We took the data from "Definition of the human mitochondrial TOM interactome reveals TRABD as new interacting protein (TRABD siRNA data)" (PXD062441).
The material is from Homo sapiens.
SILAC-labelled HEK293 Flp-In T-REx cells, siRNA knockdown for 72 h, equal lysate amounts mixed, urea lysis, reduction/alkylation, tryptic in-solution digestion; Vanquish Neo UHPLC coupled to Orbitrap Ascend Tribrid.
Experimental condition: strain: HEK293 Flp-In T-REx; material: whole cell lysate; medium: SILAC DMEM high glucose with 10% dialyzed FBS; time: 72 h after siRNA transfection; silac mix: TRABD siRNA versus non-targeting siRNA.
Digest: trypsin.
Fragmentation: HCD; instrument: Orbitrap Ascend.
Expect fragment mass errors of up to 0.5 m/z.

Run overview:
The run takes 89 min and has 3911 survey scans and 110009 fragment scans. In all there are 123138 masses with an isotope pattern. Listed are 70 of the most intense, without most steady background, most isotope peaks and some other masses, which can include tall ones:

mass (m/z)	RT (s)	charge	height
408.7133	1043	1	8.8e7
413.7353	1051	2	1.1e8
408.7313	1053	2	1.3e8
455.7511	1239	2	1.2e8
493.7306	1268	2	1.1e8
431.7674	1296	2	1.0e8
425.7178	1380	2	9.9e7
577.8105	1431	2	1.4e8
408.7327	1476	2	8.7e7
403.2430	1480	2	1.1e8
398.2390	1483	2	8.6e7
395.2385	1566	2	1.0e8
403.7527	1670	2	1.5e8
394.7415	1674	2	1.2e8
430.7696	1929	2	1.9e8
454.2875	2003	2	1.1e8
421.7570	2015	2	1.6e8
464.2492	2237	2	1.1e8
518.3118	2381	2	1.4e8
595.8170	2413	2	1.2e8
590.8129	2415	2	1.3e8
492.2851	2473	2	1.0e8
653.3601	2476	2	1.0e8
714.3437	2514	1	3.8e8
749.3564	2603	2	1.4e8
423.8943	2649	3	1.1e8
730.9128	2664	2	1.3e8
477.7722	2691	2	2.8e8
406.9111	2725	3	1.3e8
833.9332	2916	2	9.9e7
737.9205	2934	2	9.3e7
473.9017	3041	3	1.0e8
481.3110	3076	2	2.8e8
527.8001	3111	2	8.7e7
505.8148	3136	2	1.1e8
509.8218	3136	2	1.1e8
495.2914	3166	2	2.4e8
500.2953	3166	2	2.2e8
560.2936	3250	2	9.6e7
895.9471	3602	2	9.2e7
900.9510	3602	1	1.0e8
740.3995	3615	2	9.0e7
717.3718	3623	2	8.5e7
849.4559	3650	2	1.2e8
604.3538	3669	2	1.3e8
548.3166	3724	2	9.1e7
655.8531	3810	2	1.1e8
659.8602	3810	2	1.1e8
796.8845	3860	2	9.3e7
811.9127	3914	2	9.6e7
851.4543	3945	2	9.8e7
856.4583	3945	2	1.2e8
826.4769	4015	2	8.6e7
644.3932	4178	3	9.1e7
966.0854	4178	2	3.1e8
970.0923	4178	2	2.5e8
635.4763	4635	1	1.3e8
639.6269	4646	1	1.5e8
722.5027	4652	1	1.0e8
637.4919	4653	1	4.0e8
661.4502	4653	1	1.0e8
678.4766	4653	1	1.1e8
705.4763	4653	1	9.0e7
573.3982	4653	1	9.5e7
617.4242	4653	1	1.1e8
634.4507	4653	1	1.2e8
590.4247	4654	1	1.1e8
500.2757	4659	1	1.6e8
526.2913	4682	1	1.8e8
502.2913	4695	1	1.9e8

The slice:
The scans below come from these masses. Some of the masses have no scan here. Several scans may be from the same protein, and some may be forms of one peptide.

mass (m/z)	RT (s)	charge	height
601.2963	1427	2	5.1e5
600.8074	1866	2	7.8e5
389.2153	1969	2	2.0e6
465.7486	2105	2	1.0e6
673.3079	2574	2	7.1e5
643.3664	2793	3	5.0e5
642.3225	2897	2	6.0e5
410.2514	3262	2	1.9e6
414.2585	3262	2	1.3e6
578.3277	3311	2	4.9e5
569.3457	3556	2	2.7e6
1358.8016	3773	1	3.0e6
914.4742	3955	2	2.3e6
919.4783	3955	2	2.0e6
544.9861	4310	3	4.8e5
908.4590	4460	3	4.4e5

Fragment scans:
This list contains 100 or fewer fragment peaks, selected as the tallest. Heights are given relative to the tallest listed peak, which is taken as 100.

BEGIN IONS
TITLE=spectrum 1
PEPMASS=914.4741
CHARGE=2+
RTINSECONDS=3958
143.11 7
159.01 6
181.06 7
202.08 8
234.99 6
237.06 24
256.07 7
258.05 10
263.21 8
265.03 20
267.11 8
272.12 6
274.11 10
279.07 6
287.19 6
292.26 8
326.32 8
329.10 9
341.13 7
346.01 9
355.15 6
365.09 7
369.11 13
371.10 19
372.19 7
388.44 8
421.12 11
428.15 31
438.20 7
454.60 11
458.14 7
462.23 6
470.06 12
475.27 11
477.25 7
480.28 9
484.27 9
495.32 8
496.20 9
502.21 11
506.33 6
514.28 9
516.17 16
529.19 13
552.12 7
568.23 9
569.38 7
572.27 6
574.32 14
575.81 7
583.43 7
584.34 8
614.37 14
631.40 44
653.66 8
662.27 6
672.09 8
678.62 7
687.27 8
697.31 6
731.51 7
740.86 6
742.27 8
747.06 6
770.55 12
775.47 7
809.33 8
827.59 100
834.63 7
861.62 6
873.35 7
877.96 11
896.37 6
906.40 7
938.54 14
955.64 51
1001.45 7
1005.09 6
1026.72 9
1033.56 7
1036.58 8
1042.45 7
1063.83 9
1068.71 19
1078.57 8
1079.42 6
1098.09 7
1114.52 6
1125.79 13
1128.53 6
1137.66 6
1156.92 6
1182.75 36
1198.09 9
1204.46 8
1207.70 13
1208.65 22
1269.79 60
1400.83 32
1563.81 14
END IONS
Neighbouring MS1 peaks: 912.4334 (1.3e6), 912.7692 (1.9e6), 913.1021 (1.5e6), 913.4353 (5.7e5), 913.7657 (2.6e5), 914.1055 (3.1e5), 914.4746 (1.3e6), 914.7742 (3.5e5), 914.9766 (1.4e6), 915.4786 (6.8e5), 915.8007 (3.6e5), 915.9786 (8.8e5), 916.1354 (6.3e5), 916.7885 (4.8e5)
Possible sequences: {"TYYMSGGLQPVPIVFR": "almost certain"}
From: Pyruvate dehydrogenase E1 component subunit beta, mitochondrial (PDHB, P11177)
Peak assignments: 631.40 y_5, 827.59 y_7, 955.64 y_8, 1068.71 y_9, 1125.79 y_10, 1182.75 y_11, 1269.79 y_12, 1400.83 y_13, 1563.81 y_14, 265.03 b_2, 428.15 b_3, 873.35 b_8, 1001.45 b_9, 614.37 y_5-NH3, 938.54 y_8-NH3, 742.27 b_7-H2O, 237.06 a_2

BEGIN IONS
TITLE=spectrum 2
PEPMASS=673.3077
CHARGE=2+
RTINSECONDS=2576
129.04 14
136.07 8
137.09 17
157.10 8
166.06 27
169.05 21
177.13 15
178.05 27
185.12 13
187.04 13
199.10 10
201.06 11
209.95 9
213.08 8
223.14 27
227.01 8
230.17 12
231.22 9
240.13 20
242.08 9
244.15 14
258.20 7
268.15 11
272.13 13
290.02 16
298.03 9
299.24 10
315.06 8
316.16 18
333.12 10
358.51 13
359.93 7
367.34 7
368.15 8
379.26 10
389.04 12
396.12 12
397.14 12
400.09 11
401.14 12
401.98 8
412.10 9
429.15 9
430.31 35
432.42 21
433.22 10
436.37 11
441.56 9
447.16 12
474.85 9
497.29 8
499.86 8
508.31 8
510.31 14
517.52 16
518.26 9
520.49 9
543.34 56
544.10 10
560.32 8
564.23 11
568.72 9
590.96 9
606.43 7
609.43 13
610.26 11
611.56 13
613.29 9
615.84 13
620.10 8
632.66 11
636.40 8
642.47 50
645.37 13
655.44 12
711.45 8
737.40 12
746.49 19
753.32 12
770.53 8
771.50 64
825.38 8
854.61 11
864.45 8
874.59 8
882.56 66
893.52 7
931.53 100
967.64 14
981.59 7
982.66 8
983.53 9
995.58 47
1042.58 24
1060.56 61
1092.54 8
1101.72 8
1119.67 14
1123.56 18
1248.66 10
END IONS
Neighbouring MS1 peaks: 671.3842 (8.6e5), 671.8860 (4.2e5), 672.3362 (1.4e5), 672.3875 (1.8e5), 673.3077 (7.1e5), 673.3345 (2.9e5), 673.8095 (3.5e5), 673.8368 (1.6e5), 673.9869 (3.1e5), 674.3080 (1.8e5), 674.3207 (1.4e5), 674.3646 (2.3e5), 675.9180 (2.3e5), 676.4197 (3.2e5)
Possible sequences: {"EGVEC[+57.0215]EVINMR[+10.0083]": "almost certain"}
From: Pyruvate dehydrogenase E1 component subunit beta, mitochondrial (PDHB, P11177)
Peak assignments: 185.12 y_1, 316.16 y_2, 430.31 y_3, 543.34 y_4, 642.47 y_5, 771.50 y_6, 931.53 y_7, 1060.56 y_8, 187.04 b_2, 299.24 y_2-NH3, 1042.58 y_8-H2O, 169.05 b_2-H2O, 268.15 b_3-H2O, 258.20 a_3

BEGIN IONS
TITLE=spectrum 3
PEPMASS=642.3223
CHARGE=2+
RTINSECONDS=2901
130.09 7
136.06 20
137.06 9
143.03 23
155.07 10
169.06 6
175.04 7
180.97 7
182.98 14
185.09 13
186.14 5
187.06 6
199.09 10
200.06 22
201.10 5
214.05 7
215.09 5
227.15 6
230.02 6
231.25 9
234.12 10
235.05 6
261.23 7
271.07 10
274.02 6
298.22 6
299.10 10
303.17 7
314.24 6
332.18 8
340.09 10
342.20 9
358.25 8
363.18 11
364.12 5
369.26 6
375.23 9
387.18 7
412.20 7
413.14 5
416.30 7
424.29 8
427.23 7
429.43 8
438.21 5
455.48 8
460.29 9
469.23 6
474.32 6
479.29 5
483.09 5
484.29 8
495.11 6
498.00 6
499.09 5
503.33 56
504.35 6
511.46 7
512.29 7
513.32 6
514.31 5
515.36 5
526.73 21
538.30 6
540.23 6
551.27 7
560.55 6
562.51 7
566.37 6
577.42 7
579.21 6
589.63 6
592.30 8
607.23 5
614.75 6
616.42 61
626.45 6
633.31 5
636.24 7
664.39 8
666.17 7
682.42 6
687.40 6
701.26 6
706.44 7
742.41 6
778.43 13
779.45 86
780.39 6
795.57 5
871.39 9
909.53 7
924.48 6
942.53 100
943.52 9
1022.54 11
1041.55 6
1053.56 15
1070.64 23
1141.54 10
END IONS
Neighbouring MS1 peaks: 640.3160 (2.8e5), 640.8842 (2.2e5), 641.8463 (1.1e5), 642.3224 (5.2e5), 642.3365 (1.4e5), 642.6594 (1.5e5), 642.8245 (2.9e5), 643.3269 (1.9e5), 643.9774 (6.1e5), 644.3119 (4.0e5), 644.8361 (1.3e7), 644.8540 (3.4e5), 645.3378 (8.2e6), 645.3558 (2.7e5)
Possible sequences: {"AAAQYYLGNFR[+10.0083]": "almost certain"}
From: Tetratricopeptide repeat protein 4 (TTC4, O95801)
Peak assignments: 185.09 y_1, 332.18 y_2, 503.33 y_4, 616.42 y_5, 779.45 y_6, 942.53 y_7, 1070.64 y_8, 1141.54 y_9, 143.03 b_2, 342.20 b_4, 1053.56 y_8-NH3, 136.06 Y immonium, 504.35 y_4 iso1, 780.39 y_6 iso1, 943.52 y_7 iso1

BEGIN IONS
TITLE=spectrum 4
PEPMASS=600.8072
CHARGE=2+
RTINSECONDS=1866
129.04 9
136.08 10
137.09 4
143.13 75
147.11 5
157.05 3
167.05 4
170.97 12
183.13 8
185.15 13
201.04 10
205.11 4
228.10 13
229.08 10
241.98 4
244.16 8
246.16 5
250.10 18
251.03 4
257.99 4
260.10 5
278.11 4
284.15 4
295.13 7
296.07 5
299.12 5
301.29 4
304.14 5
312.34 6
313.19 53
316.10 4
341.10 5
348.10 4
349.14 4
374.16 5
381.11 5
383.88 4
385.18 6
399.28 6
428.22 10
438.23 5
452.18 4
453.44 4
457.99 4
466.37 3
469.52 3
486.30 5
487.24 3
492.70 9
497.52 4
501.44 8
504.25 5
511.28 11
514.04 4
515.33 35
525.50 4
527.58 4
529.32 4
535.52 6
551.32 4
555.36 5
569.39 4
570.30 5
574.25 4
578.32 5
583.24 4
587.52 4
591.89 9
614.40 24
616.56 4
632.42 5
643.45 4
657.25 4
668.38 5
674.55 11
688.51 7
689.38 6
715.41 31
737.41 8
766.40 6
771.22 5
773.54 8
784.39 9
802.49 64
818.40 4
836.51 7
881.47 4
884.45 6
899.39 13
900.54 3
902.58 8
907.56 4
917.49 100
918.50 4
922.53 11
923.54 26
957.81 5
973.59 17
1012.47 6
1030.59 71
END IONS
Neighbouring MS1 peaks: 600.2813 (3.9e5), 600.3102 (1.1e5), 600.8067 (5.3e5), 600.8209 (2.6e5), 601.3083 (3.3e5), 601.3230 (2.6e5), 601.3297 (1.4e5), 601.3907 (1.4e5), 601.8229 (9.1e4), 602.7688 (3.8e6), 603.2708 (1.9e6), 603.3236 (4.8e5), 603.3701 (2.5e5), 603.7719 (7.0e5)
Possible sequences: {"GIIDSTVSDQR[+10.0083]": "almost certain"}
From: Plasma membrane calcium-transporting ATPase 1 (ATP2B1, P20020)
Peak assignments: 185.15 y_1, 313.19 y_2, 428.22 y_3, 515.33 y_4, 614.40 y_5, 715.41 y_6, 802.49 y_7, 917.49 y_8, 1030.59 y_9, 284.15 b_3, 399.28 b_4, 486.30 b_5, 773.54 b_8, 784.39 y_7-H2O, 899.39 y_8-H2O, 569.39 b_6-H2O, 668.38 b_7-H2O, 143.13 a_2, 591.89 precursor-H2O++, 918.50 y_8 iso1

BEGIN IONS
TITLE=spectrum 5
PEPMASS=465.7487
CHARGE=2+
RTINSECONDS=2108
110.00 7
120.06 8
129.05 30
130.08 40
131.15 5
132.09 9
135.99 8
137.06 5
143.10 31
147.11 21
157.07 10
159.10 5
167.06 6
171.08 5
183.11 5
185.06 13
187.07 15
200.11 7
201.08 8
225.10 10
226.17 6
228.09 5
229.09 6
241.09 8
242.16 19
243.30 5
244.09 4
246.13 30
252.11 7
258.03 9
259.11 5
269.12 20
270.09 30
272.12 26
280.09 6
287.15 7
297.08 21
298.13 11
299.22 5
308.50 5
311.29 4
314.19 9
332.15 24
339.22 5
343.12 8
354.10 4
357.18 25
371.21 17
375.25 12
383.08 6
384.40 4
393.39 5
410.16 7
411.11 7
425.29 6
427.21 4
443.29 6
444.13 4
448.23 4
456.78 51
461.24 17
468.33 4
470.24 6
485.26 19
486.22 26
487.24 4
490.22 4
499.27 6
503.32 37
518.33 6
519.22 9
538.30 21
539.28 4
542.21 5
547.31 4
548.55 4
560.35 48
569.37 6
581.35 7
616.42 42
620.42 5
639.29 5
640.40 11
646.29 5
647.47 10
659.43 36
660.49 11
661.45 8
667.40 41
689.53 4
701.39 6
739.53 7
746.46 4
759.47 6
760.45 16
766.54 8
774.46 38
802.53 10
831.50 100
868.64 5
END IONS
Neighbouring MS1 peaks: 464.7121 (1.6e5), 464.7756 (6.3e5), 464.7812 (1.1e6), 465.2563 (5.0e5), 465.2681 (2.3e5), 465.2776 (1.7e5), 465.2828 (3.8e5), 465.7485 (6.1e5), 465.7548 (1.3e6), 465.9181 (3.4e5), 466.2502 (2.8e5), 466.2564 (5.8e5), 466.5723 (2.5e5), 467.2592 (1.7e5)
Possible sequences: {"VGDVVEFR[+10.0083]": "almost certain"}
From: NADH-cytochrome b5 reductase 1 (CYB5R1, Q9UHQ9)
Peak assignments: 185.06 y_1, 332.15 y_2, 461.24 y_3, 560.35 y_4, 659.43 y_5, 774.46 y_6, 831.50 y_7, 157.07 b_2, 272.12 b_3, 371.21 b_4, 470.24 b_5, 746.46 b_7, 314.19 y_2-H2O, 443.29 y_3-H2O, 581.35 b_6-H2O, 129.05 a_2, 456.78 precursor-H2O++, 120.06 F immonium, 660.49 y_5 iso1

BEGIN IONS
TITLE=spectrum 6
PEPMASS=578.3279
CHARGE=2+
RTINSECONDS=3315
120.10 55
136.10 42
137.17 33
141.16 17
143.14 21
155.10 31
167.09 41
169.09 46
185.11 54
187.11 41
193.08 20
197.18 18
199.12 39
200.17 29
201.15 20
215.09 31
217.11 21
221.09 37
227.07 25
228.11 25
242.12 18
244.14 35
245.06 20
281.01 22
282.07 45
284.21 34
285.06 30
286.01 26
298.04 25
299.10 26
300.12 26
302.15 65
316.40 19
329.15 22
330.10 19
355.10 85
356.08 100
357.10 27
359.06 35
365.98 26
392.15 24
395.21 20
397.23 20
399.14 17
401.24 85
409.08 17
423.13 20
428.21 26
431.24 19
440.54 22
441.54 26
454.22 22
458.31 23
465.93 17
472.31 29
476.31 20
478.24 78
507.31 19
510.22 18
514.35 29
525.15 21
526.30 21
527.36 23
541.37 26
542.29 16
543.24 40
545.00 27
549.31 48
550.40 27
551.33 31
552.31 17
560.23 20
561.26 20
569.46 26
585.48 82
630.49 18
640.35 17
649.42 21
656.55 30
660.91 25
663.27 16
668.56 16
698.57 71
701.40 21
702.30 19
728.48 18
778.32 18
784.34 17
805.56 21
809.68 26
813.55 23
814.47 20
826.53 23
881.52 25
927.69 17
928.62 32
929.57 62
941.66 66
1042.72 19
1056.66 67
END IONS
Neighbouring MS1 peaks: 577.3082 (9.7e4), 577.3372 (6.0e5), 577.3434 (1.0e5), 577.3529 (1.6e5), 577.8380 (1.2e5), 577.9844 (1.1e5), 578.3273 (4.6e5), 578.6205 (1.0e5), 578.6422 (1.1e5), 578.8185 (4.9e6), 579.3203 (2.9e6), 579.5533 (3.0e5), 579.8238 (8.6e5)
Possible sequences: {"VDDQIAIVFK[+8.0142]": "almost certain"}
From: Serine/threonine-protein phosphatase 2A activator (PTPA, Q15257)
Peak assignments: 155.10 y_1, 401.24 y_3, 514.35 y_4, 585.48 y_5, 698.57 y_6, 826.53 y_7, 941.66 y_8, 1056.66 y_9, 215.09 b_2, 458.31 b_4, 284.21 y_2-H2O, 197.18 b_2-H2O, 187.11 a_2, 302.15 a_3 or y_2, 569.46 precursor-H2O++, 120.10 F immonium

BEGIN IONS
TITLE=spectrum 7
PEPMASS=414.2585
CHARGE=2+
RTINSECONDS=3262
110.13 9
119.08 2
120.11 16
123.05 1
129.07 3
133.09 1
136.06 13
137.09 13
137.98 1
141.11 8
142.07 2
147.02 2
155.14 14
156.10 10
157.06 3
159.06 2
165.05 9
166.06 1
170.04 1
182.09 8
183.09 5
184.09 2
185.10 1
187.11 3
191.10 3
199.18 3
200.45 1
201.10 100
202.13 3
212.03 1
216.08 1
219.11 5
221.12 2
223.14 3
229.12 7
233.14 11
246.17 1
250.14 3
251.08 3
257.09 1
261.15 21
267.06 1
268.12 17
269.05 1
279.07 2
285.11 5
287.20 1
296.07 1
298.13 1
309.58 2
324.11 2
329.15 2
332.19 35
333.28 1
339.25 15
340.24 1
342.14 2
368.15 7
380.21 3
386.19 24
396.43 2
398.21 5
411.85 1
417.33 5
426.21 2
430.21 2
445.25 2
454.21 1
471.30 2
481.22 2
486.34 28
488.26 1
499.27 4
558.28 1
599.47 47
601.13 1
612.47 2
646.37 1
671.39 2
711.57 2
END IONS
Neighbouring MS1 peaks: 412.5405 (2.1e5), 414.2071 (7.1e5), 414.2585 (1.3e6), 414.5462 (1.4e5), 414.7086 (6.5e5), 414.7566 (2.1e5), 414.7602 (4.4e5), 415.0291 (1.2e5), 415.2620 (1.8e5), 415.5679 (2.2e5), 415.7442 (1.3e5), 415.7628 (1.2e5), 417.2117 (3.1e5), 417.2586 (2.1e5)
Possible sequences: {"DIIFAIK[+8.0142]": "almost certain"}
From: Pyruvate dehydrogenase E1 component subunit beta, mitochondrial (PDHB, P11177) (or a close relative)
Peak assignments: 155.14 y_1, 268.12 y_2, 339.25 y_3, 486.34 y_4, 599.47 y_5, 229.12 b_2, 137.09 y_1-H2O, 250.14 y_2-H2O, 201.10 a_2, 120.11 F immonium

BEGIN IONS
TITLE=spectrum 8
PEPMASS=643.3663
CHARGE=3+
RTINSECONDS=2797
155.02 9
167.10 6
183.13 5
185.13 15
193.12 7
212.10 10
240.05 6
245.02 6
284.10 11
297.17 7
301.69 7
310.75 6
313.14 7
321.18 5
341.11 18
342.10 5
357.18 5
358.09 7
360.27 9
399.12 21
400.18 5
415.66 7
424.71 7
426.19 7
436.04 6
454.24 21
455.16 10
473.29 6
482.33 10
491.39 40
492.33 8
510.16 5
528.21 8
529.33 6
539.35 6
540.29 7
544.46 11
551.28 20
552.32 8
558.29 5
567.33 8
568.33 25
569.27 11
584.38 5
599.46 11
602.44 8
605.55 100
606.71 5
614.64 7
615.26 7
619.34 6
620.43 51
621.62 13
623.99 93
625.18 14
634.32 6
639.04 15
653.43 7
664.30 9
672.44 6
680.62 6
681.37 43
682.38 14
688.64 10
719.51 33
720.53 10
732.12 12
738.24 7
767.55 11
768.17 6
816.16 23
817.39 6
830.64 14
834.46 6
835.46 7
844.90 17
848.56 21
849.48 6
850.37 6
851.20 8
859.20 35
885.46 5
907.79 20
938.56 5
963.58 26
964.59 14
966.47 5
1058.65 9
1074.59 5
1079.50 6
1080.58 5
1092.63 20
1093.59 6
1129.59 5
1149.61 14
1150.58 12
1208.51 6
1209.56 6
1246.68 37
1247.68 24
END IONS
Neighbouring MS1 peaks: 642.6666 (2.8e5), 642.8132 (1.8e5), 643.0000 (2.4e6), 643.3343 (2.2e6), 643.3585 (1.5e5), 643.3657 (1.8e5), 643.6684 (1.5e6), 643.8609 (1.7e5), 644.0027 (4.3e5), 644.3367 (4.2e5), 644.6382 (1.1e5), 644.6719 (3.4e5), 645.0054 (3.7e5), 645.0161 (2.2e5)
Possible sequences: {"AVPEGLPLAVTISLAYSVK": "highly likely"}
From: Plasma membrane calcium-transporting ATPase 1 (ATP2B1, P20020) (or a close relative)
Peak assignments: 767.55 y_7, 491.39 y_9++, 738.24 y_14++, 454.24 b_5, 664.30 b_7, 848.56 b_9, 424.71 b_9++, 482.33 y_9-H2O++, 623.99 y_12-H2O++, 284.10 y_5++ or b_6++, 681.37 y_13++ or b_14++, 849.48 b_9 iso1

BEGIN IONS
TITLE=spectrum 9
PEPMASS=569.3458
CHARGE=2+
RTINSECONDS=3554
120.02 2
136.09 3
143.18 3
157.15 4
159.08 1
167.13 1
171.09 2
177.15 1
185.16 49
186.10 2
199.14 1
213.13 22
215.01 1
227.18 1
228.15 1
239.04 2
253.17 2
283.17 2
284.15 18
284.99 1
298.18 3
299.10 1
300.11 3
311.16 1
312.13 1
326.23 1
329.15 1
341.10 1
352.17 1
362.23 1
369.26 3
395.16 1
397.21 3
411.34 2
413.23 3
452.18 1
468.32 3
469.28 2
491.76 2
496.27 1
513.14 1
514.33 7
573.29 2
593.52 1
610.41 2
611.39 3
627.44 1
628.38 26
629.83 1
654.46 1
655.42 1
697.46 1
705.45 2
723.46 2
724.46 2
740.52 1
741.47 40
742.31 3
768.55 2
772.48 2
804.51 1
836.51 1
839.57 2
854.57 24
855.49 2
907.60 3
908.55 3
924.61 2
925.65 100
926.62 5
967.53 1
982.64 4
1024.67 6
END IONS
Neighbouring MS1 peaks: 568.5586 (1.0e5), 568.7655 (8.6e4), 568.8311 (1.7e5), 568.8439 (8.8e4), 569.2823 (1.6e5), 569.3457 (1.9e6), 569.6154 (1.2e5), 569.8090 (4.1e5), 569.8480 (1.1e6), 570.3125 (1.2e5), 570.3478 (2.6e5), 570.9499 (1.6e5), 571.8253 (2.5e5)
Possible sequences: {"LVALLNTLDR[+10.0083]": "almost certain"}
From: Serine/threonine-protein phosphatase 2A activator (PTPA, Q15257)
Peak assignments: 300.11 y_2, 413.23 y_3, 514.33 y_4, 628.38 y_5, 741.47 y_6, 854.57 y_7, 925.65 y_8, 1024.67 y_9, 213.13 b_2, 284.15 b_3, 397.21 b_4, 611.39 y_5-NH3, 724.46 y_6-NH3, 907.60 y_8-H2O, 369.26 a_4, 185.16 y_1 or a_2, 742.31 y_6 iso1, 855.49 y_7 iso1, 926.62 y_8 iso1

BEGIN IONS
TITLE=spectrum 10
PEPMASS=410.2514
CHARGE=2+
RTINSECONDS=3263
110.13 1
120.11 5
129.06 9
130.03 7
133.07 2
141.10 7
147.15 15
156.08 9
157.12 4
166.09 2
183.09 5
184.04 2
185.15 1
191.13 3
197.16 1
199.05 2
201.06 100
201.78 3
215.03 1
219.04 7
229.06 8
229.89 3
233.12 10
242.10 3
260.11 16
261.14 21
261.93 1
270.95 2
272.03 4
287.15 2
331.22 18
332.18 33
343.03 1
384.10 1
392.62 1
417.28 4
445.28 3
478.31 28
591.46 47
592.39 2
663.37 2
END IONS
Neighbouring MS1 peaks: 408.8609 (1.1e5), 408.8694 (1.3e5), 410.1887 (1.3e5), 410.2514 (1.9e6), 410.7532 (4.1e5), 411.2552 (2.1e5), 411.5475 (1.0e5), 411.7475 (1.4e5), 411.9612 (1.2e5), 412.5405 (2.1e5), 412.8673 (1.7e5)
Relative to scan 7, the neutral mass is about 8.01 Da lighter. The peaks in common include scan 7's b_2. Moved by the same mass: that scan's y_1 to 147.15, y_2 to 260.11, y_3 to 331.22, y_4 to 478.31, y_5 to 591.46.
Possible sequences: {"DIIFAIK": "almost certain"}
From: Pyruvate dehydrogenase E1 component subunit beta, mitochondrial (PDHB, P11177) (or a close relative)
Peak assignments: 147.15 y_1, 260.11 y_2, 331.22 y_3, 478.31 y_4, 591.46 y_5, 229.06 b_2, 129.06 y_1-H2O, 242.10 y_2-H2O, 201.06 a_2, 120.11 F immonium, 592.39 y_5 iso1

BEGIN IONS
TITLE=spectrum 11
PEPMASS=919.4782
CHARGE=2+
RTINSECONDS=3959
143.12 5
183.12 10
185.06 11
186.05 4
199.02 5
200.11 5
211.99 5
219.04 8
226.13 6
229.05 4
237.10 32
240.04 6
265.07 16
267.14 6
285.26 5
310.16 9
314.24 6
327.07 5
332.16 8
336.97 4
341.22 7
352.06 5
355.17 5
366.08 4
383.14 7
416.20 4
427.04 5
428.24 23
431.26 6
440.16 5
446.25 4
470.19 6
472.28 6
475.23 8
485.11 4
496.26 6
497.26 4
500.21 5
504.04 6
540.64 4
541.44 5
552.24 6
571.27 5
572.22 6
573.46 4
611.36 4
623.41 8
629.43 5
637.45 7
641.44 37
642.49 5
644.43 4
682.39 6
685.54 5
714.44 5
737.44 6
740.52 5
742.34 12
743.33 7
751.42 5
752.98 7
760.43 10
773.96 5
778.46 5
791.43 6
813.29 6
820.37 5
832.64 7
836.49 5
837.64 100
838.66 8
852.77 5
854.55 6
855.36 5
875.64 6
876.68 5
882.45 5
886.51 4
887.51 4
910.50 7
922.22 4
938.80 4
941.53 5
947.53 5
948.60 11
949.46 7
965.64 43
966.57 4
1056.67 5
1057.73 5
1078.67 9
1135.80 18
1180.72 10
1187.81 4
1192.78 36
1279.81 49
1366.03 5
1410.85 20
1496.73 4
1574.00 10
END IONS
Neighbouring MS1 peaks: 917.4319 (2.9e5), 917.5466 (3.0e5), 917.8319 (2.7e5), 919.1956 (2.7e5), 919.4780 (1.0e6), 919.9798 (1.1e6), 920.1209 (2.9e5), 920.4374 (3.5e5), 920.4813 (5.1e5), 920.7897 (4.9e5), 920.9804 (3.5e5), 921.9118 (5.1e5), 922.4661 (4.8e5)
Relative to scan 1, the neutral mass is about 10.01 Da heavier. Shared peaks include scan 1's b_2 and b_3. Shifted by that mass: that scan's y_5 to 641.44, y_7 to 837.64, y_8 to 965.64, y_9 to 1078.67, y_10 to 1135.80.
Possible sequences: {"TYYMSGGLQPVPIVFR[+10.0083]": "almost certain"}
From: Pyruvate dehydrogenase E1 component subunit beta, mitochondrial (PDHB, P11177)
Peak assignments: 185.06 y_1, 332.16 y_2, 431.26 y_3, 641.44 y_5, 740.52 y_6, 837.64 y_7, 965.64 y_8, 1078.67 y_9, 1135.80 y_10, 1192.78 y_11, 1279.81 y_12, 1410.85 y_13, 1574.00 y_14, 265.07 b_2, 428.24 b_3, 760.43 b_7, 314.24 y_2-H2O, 623.41 y_5-H2O, 948.60 y_8-NH3, 742.34 b_7-H2O, 1180.72 b_11-NH3, 237.10 a_2, 642.49 y_5 iso1, 743.33 b_7-H2O iso1, 838.66 y_7 iso1, 949.46 y_8-NH3 iso1, 966.57 y_8 iso1

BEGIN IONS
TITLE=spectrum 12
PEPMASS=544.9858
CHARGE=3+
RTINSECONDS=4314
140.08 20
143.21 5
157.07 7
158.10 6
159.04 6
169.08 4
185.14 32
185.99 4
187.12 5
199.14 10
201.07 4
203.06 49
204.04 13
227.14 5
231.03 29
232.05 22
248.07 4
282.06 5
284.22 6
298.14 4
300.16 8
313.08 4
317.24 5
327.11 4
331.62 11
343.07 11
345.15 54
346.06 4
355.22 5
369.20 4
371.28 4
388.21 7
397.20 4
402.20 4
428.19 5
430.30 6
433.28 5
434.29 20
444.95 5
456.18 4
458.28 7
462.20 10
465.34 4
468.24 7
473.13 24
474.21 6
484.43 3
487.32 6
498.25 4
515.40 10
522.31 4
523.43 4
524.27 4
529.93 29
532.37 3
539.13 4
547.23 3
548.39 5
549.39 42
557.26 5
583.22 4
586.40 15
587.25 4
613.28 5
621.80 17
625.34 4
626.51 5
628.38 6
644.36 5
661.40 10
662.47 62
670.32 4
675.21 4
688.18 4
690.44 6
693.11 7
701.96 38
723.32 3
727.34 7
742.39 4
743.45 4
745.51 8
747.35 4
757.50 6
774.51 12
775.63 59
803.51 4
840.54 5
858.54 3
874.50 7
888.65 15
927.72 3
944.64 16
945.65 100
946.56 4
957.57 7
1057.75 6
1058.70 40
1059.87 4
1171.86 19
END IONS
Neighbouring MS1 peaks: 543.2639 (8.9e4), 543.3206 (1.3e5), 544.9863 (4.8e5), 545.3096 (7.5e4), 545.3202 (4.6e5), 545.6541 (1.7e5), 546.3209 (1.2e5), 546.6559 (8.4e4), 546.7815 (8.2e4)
Possible sequences: {"TEC[+57.0215]ALLGLLLDLK[+8.0142]R[+10.0083]": "almost certain"}
From: Plasma membrane calcium-transporting ATPase 1 (ATP2B1, P20020)
Peak assignments: 185.14 y_1, 434.29 y_3, 549.39 y_4, 662.47 y_5, 331.62 y_5++, 775.63 y_6, 888.65 y_7, 444.95 y_7++, 945.65 y_8, 473.13 y_8++, 1058.70 y_9, 529.93 y_9++, 1171.86 y_10, 586.40 y_10++, 621.80 y_11++, 701.96 y_12++, 231.03 b_2, 462.20 b_4, 745.51 b_7, 858.54 b_8, 532.37 y_4-NH3, 557.26 b_5-H2O, 670.32 b_6-H2O, 727.34 b_7-H2O, 203.06 a_2, 946.56 y_8 iso1, 1059.87 y_9 iso1

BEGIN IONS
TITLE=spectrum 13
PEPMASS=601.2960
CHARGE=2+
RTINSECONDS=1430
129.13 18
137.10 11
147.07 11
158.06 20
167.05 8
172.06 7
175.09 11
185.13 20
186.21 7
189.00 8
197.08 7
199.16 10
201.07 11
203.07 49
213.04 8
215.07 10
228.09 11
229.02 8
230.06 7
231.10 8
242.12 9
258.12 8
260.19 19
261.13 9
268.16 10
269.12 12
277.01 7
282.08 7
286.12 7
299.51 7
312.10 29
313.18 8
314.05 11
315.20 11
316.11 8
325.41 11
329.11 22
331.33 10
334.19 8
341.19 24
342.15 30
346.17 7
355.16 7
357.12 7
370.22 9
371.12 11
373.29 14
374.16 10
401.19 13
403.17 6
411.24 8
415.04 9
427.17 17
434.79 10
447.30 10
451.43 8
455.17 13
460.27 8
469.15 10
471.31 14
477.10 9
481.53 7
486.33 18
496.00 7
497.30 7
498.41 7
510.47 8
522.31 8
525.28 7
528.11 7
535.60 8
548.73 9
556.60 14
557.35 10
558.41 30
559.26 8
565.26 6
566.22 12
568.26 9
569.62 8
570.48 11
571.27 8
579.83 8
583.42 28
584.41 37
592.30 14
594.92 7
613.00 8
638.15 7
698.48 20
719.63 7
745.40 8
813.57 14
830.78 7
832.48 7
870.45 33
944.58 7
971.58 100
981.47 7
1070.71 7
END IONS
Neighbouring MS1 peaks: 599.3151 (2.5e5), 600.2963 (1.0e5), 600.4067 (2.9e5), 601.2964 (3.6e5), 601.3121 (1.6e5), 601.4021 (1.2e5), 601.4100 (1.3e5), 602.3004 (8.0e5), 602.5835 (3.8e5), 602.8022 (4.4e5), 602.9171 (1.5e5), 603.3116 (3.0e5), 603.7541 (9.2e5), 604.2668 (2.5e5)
Possible sequences: {"MVTGDNINTAR[+10.0083]": "almost certain"}
From: Plasma membrane calcium-transporting ATPase 1 (ATP2B1, P20020) (or a close relative)
Peak assignments: 185.13 y_1, 471.31 y_4, 584.41 y_5, 698.48 y_6, 813.57 y_7, 870.45 y_8, 971.58 y_9, 1070.71 y_10, 231.10 b_2, 203.07 a_2, 486.33 y_9++ or b_5-H2O, 592.30 precursor-H2O++

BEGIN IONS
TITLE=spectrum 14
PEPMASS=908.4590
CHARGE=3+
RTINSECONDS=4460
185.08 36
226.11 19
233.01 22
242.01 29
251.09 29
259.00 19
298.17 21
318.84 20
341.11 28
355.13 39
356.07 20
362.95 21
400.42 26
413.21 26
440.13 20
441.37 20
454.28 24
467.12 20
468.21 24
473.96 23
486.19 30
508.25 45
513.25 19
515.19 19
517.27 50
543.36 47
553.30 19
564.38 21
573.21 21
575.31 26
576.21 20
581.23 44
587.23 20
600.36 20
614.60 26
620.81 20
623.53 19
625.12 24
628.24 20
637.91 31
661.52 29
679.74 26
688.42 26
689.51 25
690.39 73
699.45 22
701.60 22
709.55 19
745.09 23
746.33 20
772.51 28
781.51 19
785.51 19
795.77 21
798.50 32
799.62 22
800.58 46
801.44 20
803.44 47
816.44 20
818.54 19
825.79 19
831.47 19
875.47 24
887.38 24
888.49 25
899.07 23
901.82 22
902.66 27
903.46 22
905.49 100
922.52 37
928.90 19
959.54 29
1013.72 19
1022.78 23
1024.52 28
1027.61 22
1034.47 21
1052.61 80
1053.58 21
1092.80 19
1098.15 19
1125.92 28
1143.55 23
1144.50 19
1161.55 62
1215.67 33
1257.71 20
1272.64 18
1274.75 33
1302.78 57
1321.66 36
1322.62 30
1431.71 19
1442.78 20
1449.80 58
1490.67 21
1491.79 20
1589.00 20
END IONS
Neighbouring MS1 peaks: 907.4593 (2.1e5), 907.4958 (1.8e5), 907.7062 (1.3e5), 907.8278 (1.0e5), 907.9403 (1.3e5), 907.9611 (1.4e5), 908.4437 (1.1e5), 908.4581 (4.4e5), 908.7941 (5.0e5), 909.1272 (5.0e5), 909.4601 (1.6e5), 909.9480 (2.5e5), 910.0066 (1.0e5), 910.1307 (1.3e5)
Possible sequences: {"HLPNLLDETQIFSYFSQFGTVTR[+10.0083]": "almost certain"}
From: MKI67 FHA domain-interacting nucleolar phosphoprotein (NIFK, Q9BYG3)
Peak assignments: 185.08 y_1, 486.19 y_4, 543.36 y_5, 690.39 y_6, 818.54 y_7, 905.49 y_8, 1052.61 y_9, 1215.67 y_10, 1302.78 y_11, 1449.80 y_12, 251.09 b_2, 575.31 b_5, 688.42 b_6, 803.44 b_7, 517.27 b_9++, 1161.55 b_10, 581.23 b_10++, 1274.75 b_11, 637.91 b_11++, 468.21 y_4-H2O, 1034.47 y_9-H2O, 785.51 b_7-H2O, 1143.55 b_10-H2O, 902.66 precursor-H2O+++, 1053.58 y_9 iso1, 1144.50 b_10-H2O iso1

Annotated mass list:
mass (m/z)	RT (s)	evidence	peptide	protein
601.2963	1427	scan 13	MVTGDNINTAR[+10.0083]	ATP2B1 (or a close relative)
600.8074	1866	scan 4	GIIDSTVSDQR[+10.0083]	ATP2B1
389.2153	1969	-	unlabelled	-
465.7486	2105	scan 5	VGDVVEFR[+10.0083]	CYB5R1
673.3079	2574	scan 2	EGVEC[+57.0215]EVINMR[+10.0083]	PDHB
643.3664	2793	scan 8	AVPEGLPLAVTISLAYSVK	ATP2B1 (or a close relative)
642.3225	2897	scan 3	AAAQYYLGNFR[+10.0083]	TTC4
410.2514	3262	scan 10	DIIFAIK	PDHB (or a close relative)
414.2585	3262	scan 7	DIIFAIK[+8.0142]	PDHB (or a close relative)
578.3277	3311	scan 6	VDDQIAIVFK[+8.0142]	PTPA
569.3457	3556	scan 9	LVALLNTLDR[+10.0083]	PTPA
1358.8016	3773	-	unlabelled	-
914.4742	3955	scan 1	TYYMSGGLQPVPIVFR	PDHB
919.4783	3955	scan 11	TYYMSGGLQPVPIVFR[+10.0083]	PDHB
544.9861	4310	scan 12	TEC[+57.0215]ALLGLLLDLK[+8.0142]R[+10.0083]	ATP2B1
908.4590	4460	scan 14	HLPNLLDETQIFSYFSQFGTVTR[+10.0083]	NIFK

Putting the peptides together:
- Scans 1, 2, 7, 10 and 11: 3 peptides of Pyruvate dehydrogenase E1 component subunit beta, mitochondrial (PDHB, P11177). These scans cover residues 130-145, 259-269 and 348-354 of its 359 residues. 1 of the peptides could also come from a close relative.
- Scans 4, 8, 12 and 13: 4 peptides of Plasma membrane calcium-transporting ATPase 1 (ATP2B1, P20020). These scans cover residues 430-448, 545-558, 706-716 and 779-789 of its 1220 residues. 2 of the peptides could also come from a close relative.
- Scans 6 and 9: 2 peptides of Serine/threonine-protein phosphatase 2A activator (PTPA, Q15257). These scans cover residues 112-121 and 209-218 of its 358 residues.